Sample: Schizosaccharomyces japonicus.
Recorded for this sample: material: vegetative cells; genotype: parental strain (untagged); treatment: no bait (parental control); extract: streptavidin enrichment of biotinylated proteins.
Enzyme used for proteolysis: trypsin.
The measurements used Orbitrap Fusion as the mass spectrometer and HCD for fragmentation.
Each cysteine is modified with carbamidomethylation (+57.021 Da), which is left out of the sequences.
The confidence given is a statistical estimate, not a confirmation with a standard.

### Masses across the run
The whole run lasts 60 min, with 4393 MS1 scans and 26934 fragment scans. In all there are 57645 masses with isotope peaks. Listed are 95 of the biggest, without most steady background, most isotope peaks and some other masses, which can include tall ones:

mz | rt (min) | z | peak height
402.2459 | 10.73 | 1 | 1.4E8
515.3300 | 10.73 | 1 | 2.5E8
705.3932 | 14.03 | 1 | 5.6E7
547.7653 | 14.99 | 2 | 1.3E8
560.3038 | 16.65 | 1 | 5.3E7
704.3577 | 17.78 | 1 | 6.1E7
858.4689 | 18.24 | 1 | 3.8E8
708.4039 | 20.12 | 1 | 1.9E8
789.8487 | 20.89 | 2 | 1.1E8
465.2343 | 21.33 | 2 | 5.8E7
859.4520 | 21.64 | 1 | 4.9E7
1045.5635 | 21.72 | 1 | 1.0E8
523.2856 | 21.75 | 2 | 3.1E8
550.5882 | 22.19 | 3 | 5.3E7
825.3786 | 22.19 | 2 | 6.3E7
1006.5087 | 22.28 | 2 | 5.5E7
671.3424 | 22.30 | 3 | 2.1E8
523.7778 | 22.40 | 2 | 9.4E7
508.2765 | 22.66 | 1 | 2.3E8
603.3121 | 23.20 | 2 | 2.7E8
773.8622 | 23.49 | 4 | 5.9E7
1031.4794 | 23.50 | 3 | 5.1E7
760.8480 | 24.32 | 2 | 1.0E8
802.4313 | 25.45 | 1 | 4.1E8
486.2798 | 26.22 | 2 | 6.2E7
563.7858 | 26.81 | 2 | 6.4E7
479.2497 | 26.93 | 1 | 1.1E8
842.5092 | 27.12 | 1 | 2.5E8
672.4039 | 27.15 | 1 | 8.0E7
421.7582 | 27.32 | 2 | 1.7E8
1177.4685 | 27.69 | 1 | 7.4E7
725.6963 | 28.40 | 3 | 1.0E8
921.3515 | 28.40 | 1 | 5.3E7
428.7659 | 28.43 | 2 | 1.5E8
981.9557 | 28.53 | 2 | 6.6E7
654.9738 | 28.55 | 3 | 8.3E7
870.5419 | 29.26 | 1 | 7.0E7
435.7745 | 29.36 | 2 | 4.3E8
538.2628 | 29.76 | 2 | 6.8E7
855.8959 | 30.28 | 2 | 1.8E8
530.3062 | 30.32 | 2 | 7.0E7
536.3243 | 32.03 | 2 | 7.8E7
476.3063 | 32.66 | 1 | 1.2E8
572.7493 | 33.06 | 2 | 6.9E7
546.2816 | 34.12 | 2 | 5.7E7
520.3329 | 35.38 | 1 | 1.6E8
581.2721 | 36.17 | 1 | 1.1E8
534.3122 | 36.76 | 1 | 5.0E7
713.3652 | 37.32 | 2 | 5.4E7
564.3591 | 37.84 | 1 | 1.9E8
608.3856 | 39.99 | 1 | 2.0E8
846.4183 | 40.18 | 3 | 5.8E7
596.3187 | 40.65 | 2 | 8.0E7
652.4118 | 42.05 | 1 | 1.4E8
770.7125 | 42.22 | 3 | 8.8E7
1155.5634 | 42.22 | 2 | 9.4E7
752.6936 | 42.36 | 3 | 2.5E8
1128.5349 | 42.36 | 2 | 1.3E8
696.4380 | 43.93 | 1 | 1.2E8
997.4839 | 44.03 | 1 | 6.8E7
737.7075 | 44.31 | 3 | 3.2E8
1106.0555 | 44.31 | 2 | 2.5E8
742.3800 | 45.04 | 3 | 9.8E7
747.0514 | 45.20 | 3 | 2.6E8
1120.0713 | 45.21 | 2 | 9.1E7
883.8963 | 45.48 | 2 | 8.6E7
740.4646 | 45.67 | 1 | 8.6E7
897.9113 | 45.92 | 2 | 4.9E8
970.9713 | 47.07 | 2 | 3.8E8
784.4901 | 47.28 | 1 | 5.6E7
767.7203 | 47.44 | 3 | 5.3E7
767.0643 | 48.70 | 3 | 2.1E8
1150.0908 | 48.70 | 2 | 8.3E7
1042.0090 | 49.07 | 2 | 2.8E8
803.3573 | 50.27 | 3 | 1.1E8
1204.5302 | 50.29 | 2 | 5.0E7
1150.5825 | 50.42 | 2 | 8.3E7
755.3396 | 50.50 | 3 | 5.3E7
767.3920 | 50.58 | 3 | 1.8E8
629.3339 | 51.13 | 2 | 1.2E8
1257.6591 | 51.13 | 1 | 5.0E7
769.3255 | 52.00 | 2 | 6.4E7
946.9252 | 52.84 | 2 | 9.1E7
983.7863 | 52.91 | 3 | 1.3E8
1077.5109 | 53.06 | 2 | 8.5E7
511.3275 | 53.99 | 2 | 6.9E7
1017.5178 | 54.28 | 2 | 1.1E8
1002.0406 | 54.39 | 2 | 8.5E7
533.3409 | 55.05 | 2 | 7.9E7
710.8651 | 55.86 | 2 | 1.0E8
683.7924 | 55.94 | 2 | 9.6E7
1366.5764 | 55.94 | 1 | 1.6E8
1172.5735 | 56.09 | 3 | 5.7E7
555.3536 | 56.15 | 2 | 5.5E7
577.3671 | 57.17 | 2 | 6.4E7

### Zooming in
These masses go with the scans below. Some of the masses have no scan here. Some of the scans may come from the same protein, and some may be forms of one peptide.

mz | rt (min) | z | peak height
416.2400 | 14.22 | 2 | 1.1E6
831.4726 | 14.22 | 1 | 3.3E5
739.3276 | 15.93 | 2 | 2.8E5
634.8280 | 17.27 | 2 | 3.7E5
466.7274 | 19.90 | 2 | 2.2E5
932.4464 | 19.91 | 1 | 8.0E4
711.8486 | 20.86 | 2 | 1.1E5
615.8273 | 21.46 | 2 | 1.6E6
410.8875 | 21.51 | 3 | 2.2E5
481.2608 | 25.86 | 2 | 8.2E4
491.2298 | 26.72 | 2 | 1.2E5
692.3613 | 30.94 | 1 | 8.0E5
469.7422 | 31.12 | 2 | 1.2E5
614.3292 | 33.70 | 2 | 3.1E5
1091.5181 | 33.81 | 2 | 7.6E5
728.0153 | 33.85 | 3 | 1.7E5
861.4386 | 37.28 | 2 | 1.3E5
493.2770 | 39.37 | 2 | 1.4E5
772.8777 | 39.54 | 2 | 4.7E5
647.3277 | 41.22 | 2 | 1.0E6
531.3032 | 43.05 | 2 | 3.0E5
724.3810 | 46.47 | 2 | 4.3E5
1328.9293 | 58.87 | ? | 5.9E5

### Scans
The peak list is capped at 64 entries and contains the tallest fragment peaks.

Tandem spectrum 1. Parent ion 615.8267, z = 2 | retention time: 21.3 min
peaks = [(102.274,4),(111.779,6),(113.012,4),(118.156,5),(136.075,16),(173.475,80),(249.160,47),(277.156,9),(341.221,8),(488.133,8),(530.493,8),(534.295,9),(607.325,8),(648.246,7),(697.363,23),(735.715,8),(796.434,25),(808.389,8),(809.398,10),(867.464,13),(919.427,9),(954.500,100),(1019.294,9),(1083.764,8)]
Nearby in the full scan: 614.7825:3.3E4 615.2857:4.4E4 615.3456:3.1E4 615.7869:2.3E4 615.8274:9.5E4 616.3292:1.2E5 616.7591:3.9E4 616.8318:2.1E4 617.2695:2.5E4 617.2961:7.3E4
Matches:
- YLSAVNEHAVK - 0.90
Source protein: ABM domain-containing protein (SJAG_04326, B6K6J3)
Ions assigned:
y9: 954.500
a2: 249.160
y7: 796.434
y6: 697.363
Y immonium: 136.075
y8: 867.464
b2: 277.156
b5: 534.295
precursor-NH3 2+: 607.325

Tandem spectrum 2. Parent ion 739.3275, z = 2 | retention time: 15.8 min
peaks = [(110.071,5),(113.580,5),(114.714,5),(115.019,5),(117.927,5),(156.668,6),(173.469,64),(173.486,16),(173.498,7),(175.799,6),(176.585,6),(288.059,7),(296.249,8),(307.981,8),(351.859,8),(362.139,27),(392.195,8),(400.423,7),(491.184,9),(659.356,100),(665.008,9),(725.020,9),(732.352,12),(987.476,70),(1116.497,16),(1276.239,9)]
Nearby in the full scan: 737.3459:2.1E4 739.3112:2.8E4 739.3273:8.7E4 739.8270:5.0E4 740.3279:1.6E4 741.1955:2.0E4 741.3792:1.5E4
Matches:
- M[Oxidation]DVEPASPASSENK - 0.60
Source protein: H/ACA ribonucleoprotein complex subunit CBF5 (cbf5, B6K7N7), if the peptide is right
Ions assigned:
y10: 987.476
b3: 362.139
y7: 732.352
b4: 491.184

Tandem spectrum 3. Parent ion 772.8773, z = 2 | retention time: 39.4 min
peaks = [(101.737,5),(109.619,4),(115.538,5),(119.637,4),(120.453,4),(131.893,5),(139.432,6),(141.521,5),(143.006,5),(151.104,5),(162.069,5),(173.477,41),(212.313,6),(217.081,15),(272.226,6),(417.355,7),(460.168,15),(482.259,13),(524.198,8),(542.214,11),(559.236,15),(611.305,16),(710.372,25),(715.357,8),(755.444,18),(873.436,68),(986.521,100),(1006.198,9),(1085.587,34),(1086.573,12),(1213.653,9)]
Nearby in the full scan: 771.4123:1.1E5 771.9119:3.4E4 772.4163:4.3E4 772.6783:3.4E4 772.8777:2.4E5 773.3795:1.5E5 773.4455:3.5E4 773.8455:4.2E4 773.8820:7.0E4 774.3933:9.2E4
Matches:
- TDDQVLYVEYTAK - 0.99
Source protein: ABM domain-containing protein (SJAG_04326, B6K6J3)
Ions assigned:
y8: 986.521
y7: 873.436
y9: 1085.587
y6: 710.372
y5: 611.305
b2: 217.081
b4: 460.168
b5: 559.236
y4: 482.259
b5-NH3: 542.214
y10: 1213.653

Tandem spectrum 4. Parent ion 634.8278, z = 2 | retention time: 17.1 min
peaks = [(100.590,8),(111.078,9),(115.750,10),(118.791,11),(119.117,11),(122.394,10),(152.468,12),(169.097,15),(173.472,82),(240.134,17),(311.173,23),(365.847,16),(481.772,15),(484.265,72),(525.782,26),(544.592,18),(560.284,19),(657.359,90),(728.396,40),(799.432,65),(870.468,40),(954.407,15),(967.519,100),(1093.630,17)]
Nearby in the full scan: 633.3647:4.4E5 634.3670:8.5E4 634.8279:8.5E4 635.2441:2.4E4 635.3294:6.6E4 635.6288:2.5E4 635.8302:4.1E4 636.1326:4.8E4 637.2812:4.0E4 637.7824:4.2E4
Matches:
- EATPAAAPAAAEAK - 0.90
Source protein: H/ACA ribonucleoprotein complex subunit CBF5 (cbf5, B6K7N7)
Ions assigned:
y11: 967.519
y7: 657.359
y11 2+: 484.265
y9: 799.432
y10: 870.468
y8: 728.396
y12-H2O 2+: 525.782
int(PAAA): 311.173
int(PAA): 240.134
int(PA): 169.097

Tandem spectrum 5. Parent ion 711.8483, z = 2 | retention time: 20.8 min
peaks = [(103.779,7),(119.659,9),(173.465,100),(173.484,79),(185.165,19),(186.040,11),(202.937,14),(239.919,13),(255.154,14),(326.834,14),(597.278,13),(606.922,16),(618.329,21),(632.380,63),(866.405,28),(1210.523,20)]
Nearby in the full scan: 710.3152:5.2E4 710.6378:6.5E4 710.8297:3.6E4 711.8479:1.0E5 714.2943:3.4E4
Matches:
- IVSQETM[Oxidation]IEGGSR - 0.70
Source protein: Phosphoribosyl-AMP cyclohydrolase/phosphoribosyl-ATP pyrophosphohydrolase His7 (his7, B6K2D2), if the peptide is right
Ions assigned:
y8: 866.405
y6: 618.329
y11: 1210.523
a2: 185.165

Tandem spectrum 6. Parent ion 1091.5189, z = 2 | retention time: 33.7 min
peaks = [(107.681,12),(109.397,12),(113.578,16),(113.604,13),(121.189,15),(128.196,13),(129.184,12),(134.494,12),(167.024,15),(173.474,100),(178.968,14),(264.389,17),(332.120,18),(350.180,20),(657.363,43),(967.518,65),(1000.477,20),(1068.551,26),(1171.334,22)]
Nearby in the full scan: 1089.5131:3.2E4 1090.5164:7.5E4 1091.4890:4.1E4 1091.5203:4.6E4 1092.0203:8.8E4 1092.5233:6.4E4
Matches:
- NYVDYSTAEATPAAAPAAAEAK - 0.60
Source protein: H/ACA ribonucleoprotein complex subunit CBF5 (cbf5, B6K7N7), if the peptide is right
Ions assigned:
y11: 967.518
y7: 657.363
y12: 1068.551

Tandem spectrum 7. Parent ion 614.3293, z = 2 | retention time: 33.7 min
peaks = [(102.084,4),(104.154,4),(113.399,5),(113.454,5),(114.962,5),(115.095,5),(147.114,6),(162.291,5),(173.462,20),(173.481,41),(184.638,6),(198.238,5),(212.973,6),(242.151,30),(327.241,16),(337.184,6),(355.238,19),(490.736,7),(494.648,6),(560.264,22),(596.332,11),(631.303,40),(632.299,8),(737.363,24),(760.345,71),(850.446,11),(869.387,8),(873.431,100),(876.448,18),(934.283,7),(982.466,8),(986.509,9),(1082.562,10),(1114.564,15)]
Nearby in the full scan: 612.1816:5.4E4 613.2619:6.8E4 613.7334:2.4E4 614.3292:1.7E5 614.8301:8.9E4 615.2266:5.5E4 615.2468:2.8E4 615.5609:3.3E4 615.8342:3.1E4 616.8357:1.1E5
Matches:
- IGAILEAGCAPR - 0.99
Source protein: Importin subunit alpha (imp1, B6JWR2)
Ions assigned:
y8: 873.431
y7: 760.345
y6: 631.303
b3: 242.151
y5: 560.264
b4: 355.238
a4: 327.241
y11: 1114.564
y9: 986.509

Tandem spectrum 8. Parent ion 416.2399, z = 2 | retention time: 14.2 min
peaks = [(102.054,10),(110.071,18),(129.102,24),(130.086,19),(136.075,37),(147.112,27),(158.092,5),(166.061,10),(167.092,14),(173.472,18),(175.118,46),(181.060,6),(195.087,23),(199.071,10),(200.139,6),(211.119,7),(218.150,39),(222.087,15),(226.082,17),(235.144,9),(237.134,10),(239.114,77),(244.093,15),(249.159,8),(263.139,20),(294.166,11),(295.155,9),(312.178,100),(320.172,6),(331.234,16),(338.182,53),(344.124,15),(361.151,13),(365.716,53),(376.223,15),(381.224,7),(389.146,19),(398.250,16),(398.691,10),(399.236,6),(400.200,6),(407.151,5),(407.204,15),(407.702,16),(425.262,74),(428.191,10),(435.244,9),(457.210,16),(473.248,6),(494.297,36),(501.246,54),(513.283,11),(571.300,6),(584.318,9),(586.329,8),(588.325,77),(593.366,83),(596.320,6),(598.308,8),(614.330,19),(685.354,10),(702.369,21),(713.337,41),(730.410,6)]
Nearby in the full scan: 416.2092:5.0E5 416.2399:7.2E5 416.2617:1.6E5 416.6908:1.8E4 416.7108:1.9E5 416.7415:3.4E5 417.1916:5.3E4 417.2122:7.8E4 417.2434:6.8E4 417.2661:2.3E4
Matches:
- THVYIAK - 0.99
Source protein: ABM domain-containing protein (SJAG_04326, B6K6J3)
Ions assigned:
y5: 593.366
b2: 239.114
b4: 501.246
b3: 338.182
y6 2+: 365.716
y2: 218.150
Y immonium: 136.075
y4: 494.297
y1: 147.112
y1-H2O: 129.102
int(VY): 263.139
y1-NH3: 130.086
b5: 614.330
H immonium: 110.071
y3: 331.234
int(VYI): 376.223
int(HVYI): 513.283
int(HV): 237.134
int(VY-CO): 235.144
a2: 211.119
a4: 473.248
y2-H2O: 200.139
int(HVY): 400.200
b5-H2O: 596.320
b3-H2O: 320.172

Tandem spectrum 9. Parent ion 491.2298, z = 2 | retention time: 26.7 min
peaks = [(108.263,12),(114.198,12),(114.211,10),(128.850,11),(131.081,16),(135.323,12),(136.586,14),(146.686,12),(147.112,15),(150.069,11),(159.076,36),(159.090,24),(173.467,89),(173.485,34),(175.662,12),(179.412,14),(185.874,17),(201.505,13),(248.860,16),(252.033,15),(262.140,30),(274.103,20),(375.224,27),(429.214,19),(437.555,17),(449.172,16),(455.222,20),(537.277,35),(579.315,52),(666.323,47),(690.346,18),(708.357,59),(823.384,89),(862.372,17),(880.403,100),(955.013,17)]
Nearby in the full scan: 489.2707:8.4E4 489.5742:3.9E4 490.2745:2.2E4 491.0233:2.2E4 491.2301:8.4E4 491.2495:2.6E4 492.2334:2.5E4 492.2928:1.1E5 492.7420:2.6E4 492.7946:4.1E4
Matches:
- TGDEGFLDK - 0.99
Source protein: Acetyl-CoA ligase (pcs60, B6JX21)
Ions assigned:
y8: 880.403
y7: 823.384
y6: 708.357
y5: 579.315
b2: 159.076
y2: 262.140
y3: 375.224
b3: 274.103
y6-H2O: 690.346
a2: 131.081
y1: 147.112

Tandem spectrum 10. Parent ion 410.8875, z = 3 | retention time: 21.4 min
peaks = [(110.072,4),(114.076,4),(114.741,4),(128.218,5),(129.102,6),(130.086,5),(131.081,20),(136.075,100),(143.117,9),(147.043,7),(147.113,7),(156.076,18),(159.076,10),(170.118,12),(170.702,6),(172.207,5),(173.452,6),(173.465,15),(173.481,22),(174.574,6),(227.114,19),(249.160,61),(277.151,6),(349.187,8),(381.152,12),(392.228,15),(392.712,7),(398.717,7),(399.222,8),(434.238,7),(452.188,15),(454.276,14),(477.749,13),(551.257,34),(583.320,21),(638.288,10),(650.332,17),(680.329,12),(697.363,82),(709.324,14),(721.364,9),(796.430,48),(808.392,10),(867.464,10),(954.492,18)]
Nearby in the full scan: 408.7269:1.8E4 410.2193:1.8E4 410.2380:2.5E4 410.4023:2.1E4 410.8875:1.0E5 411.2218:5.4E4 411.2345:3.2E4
Same neutral mass as scan 1, at another charge and at about the same time. The peaks in common include scan 1's b2, y6, y7, y8 and y9.
Matches:
- YLSAVNEHAVK - 0.99
Source protein: ABM domain-containing protein (SJAG_04326, B6K6J3)
Ions assigned:
Y immonium: 136.075
y6: 697.363
a2: 249.160
y7: 796.430
y5: 583.320
int(SA-CO): 131.081
y9: 954.492
int(NEHA): 452.188
y4: 454.276
y9 2+: 477.749
y6-NH3: 680.329
int(NEH): 381.152
int(SA): 159.076
y8: 867.464
y6 2+: 349.187
y8 2+: 434.238
y7 2+: 398.717
y1: 147.113
b2: 277.151
y1-H2O: 129.102
y1-NH3: 130.086
H immonium: 110.072

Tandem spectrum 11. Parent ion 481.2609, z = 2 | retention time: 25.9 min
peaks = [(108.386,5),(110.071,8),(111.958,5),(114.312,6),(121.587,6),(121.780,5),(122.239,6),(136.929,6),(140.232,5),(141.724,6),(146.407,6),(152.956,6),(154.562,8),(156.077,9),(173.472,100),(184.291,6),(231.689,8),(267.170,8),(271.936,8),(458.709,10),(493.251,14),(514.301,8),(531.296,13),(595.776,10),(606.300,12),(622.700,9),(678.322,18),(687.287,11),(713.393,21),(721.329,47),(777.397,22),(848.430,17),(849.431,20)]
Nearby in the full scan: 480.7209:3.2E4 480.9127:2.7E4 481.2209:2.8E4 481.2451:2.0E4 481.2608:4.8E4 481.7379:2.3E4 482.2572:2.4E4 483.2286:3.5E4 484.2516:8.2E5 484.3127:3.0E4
Matches:
- IAVM[Oxidation]DLQR - 0.90
Source protein: Acetyl-CoA ligase (pcs60, B6JX21)
Ions assigned:
y6: 777.397
y6-CH4SO: 713.393
y5: 678.322
y7: 848.430
y4: 531.296

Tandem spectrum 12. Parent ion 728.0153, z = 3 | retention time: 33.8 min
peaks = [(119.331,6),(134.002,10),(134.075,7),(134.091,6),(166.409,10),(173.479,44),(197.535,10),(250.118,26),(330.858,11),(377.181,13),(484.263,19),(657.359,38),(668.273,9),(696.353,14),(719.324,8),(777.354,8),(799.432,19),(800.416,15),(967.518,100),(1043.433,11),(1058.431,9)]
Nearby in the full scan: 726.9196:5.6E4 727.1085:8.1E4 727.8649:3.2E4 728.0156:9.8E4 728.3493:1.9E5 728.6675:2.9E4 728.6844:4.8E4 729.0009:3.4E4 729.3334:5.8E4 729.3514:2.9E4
Against scan 4, the neutral mass is about 913.38 Da heavier. Shared peaks include that scan's y7, y9, y11 and y11 2+.
Matches:
- NYVDYSTAEATPAAAPAAAEAK - 0.60
Source protein: H/ACA ribonucleoprotein complex subunit CBF5 (cbf5, B6K7N7), if the peptide is right
Ions assigned:
y11: 967.518
y7: 657.359
a2: 250.118
y11 2+: 484.263
y9: 799.432
b3: 377.181
b9: 1043.433

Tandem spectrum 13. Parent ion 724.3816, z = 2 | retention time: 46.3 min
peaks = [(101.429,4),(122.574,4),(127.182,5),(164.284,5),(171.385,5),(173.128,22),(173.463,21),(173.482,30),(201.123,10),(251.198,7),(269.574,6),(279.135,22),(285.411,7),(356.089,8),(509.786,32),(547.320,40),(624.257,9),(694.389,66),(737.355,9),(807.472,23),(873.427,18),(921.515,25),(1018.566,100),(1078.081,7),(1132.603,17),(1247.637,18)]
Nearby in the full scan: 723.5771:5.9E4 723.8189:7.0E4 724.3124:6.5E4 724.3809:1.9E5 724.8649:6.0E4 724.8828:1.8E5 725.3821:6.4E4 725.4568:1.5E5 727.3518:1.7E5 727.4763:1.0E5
Matches:
- SLDNPNLFGTITR - 0.99
Source protein: ABM domain-containing protein (SJAG_04326, B6K6J3)
Ions assigned:
y9: 1018.566
y6: 694.389
y5: 547.320
y9 2+: 509.786
y8: 921.515
y7: 807.472
a2: 173.128
y11: 1247.637
y10: 1132.603
b2: 201.123
b6-NH3: 624.257
b7-NH3: 737.355

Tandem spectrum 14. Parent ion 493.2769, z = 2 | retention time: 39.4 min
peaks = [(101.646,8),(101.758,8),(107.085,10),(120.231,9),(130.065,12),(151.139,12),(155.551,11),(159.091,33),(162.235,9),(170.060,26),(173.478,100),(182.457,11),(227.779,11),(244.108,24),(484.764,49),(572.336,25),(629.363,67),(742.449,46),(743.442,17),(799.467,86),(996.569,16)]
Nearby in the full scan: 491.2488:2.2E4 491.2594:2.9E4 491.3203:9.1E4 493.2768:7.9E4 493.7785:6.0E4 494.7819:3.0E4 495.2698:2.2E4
Matches:
- WGLGPQSLK - 0.99
Source protein: H/ACA ribonucleoprotein complex subunit CBF5 (cbf5, B6K7N7)
Ions assigned:
y8: 799.467
y6: 629.363
precursor-NH3 2+: 484.764
y7: 742.449
W immonium: 159.091
y5: 572.336
b2: 244.108

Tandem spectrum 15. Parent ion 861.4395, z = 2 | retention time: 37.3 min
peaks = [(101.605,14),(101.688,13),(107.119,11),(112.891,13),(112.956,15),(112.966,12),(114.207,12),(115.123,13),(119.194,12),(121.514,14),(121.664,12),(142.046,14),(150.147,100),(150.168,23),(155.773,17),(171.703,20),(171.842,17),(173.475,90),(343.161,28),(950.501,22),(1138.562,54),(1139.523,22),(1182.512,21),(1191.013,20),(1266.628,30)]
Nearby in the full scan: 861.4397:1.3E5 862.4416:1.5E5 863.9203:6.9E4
Matches:
- INDLQTSANNDIYLK - 0.90
Source protein: Importin subunit alpha (imp1, B6JWR2)
Ions assigned:
y10: 1138.562
y11: 1266.628
b3: 343.161
y8: 950.501

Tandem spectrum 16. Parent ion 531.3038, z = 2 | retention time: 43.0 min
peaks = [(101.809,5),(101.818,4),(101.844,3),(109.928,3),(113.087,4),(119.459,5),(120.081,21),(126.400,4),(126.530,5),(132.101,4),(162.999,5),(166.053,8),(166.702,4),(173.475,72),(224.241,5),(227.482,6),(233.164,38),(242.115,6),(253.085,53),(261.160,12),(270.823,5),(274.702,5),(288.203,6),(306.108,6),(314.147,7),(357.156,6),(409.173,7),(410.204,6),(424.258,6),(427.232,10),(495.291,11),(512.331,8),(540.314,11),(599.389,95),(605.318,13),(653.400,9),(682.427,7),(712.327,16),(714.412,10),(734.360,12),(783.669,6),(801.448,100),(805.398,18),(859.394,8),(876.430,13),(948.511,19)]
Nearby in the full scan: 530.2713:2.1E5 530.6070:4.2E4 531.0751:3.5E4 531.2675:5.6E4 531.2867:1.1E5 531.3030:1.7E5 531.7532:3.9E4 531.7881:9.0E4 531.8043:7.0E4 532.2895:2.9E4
Matches:
- LFSDPTLLR - 0.90
Source protein: Phosphoribosyl-AMP cyclohydrolase/phosphoribosyl-ATP pyrophosphohydrolase His7 (his7, B6K2D2)
Ions assigned:
y7: 801.448
y5: 599.389
a2: 233.164
F immonium: 120.081
y8: 948.511
b2: 261.160
y6: 714.412
y2: 288.203
Probably co-isolated: DAAAEFWPR (2+, m/z 531.75): y4 605.318, y5 734.360, y6 805.398, y7 876.430

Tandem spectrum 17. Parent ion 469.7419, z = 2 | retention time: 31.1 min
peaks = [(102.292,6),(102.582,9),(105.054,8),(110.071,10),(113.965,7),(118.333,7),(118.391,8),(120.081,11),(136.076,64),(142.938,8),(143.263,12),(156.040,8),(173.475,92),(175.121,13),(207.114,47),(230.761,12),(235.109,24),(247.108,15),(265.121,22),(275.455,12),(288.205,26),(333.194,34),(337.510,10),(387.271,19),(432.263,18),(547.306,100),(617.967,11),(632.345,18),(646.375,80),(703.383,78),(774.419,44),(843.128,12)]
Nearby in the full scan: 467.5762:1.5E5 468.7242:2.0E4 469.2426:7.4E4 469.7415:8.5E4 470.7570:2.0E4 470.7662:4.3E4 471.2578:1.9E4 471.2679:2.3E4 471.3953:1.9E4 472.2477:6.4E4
Matches:
- EYVCVLR - 0.98
Source protein: H/ACA ribonucleoprotein complex subunit CBF5 (cbf5, B6K7N7)
Ions assigned:
y4: 547.306
y5: 646.375
Y immonium: 136.076
y2: 288.205
a2: 265.121
y3: 387.271
y1: 175.121

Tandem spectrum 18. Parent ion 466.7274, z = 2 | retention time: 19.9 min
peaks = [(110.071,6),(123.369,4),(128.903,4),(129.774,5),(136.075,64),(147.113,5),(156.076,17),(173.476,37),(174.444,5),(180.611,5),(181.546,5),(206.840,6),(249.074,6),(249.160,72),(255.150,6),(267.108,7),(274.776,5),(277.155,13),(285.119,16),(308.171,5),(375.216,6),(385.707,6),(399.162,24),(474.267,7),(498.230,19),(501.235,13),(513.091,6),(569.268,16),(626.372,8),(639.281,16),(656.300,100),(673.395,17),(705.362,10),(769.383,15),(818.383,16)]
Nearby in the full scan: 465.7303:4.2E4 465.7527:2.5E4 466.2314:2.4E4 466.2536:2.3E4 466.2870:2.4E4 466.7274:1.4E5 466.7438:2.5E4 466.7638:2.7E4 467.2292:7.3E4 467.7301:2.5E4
Relative to scan 1, the neutral mass is about 298.20 Da lighter. Recurring here: that scan's b2. Shifted by that mass: scan 1's y6 to 399.162 (y3 here), y7 to 498.230 (y4 here), y8 to 569.268 (y5 here), y9 to 656.300 (y6 here).
Matches:
- YLSAVNEH - 0.99
Source protein: ABM domain-containing protein (SJAG_04326, B6K6J3)
Ions assigned:
y6: 656.300
a2: 249.160
Y immonium: 136.075
y3: 399.162
y4: 498.230
y1: 156.076
y2: 285.119
y5: 569.268
y7: 769.383
b2: 277.155
y2-H2O: 267.108
H immonium: 110.071

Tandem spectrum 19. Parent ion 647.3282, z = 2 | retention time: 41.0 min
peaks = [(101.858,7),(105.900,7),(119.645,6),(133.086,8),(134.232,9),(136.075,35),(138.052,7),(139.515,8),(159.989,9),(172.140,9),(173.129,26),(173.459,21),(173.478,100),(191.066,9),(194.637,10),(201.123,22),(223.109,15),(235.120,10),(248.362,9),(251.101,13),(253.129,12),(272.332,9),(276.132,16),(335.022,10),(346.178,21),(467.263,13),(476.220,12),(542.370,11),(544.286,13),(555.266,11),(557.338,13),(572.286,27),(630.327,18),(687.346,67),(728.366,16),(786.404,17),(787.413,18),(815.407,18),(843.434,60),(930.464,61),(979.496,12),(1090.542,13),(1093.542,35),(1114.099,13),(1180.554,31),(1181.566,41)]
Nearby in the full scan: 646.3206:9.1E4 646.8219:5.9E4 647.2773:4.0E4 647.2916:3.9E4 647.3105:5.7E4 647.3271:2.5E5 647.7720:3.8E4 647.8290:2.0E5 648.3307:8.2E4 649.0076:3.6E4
Matches:
- ISYSGVGYLTHP - 0.99
Source protein: ABM domain-containing protein (SJAG_04326, B6K6J3)
Ions assigned:
y6: 687.346
y9: 930.464
y8: 843.434
y11 iso1: 1181.566
y10: 1093.542
Y immonium: 136.075
y11: 1180.554
a2: 173.129
b2: 201.123
b3-H2O: 346.178
y5: 630.327
y7: 786.404
int(SY-CO): 223.109
y4: 467.263
int(SY): 251.101
y2: 253.129
y2-H2O: 235.120

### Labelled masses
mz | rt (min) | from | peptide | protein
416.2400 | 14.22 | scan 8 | THVYIAK | ABM domain-containing protein (B6K6J3)
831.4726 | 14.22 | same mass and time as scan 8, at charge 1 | THVYIAK | ABM domain-containing protein (B6K6J3)
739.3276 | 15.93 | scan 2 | M[Oxidation]DVEPASPASSENK (uncertain) | cbf5, if the peptide is right
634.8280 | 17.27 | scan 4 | EATPAAAPAAAEAK | cbf5
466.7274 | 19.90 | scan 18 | YLSAVNEH | ABM domain-containing protein (B6K6J3)
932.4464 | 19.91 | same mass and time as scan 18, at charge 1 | YLSAVNEH | ABM domain-containing protein (B6K6J3)
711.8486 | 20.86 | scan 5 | IVSQETM[Oxidation]IEGGSR (uncertain) | his7, if the peptide is right
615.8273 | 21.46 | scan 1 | YLSAVNEHAVK | ABM domain-containing protein (B6K6J3)
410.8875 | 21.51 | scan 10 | YLSAVNEHAVK | ABM domain-containing protein (B6K6J3)
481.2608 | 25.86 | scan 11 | IAVM[Oxidation]DLQR | pcs60
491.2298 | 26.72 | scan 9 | TGDEGFLDK | pcs60
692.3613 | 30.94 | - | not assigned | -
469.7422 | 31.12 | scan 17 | EYVCVLR | cbf5
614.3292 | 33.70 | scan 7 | IGAILEAGCAPR | imp1
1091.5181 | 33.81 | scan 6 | NYVDYSTAEATPAAAPAAAEAK (uncertain) | cbf5, if the peptide is right
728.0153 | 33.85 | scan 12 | NYVDYSTAEATPAAAPAAAEAK (uncertain) | cbf5, if the peptide is right
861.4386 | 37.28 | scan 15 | INDLQTSANNDIYLK | imp1
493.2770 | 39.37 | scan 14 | WGLGPQSLK | cbf5
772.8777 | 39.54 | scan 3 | TDDQVLYVEYTAK | ABM domain-containing protein (B6K6J3)
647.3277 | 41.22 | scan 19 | ISYSGVGYLTHP | ABM domain-containing protein (B6K6J3)
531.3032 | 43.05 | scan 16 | LFSDPTLLR | his7
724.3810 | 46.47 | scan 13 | SLDNPNLFGTITR | ABM domain-containing protein (B6K6J3)
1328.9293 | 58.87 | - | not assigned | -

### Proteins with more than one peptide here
- Scans 1, 3, 8, 10, 13, 18 and 19: 6 peptides of ABM domain-containing protein (SJAG_04326, B6K6J3). These scans cover residues 10-16, 30-40, 123-135, 159-171 and 195-206 of its 206 residues.
- Scans 4, 14 and 17: 3 peptides of H/ACA ribonucleoprotein complex subunit CBF5 (cbf5, B6K7N7). These scans cover residues 127-133, 355-363 and 398-411 of its 478 residues. Scans 2, 6 and 12 may belong here too.
- Scans 7 and 15: 2 peptides of Importin subunit alpha (imp1, B6JWR2). These scans cover residues 285-296 and 479-493 of its 543 residues.
- Scans 9 and 11: 2 peptides of Acetyl-CoA ligase (pcs60, B6JX21). These scans cover residues 34-41 and 385-393 of its 511 residues.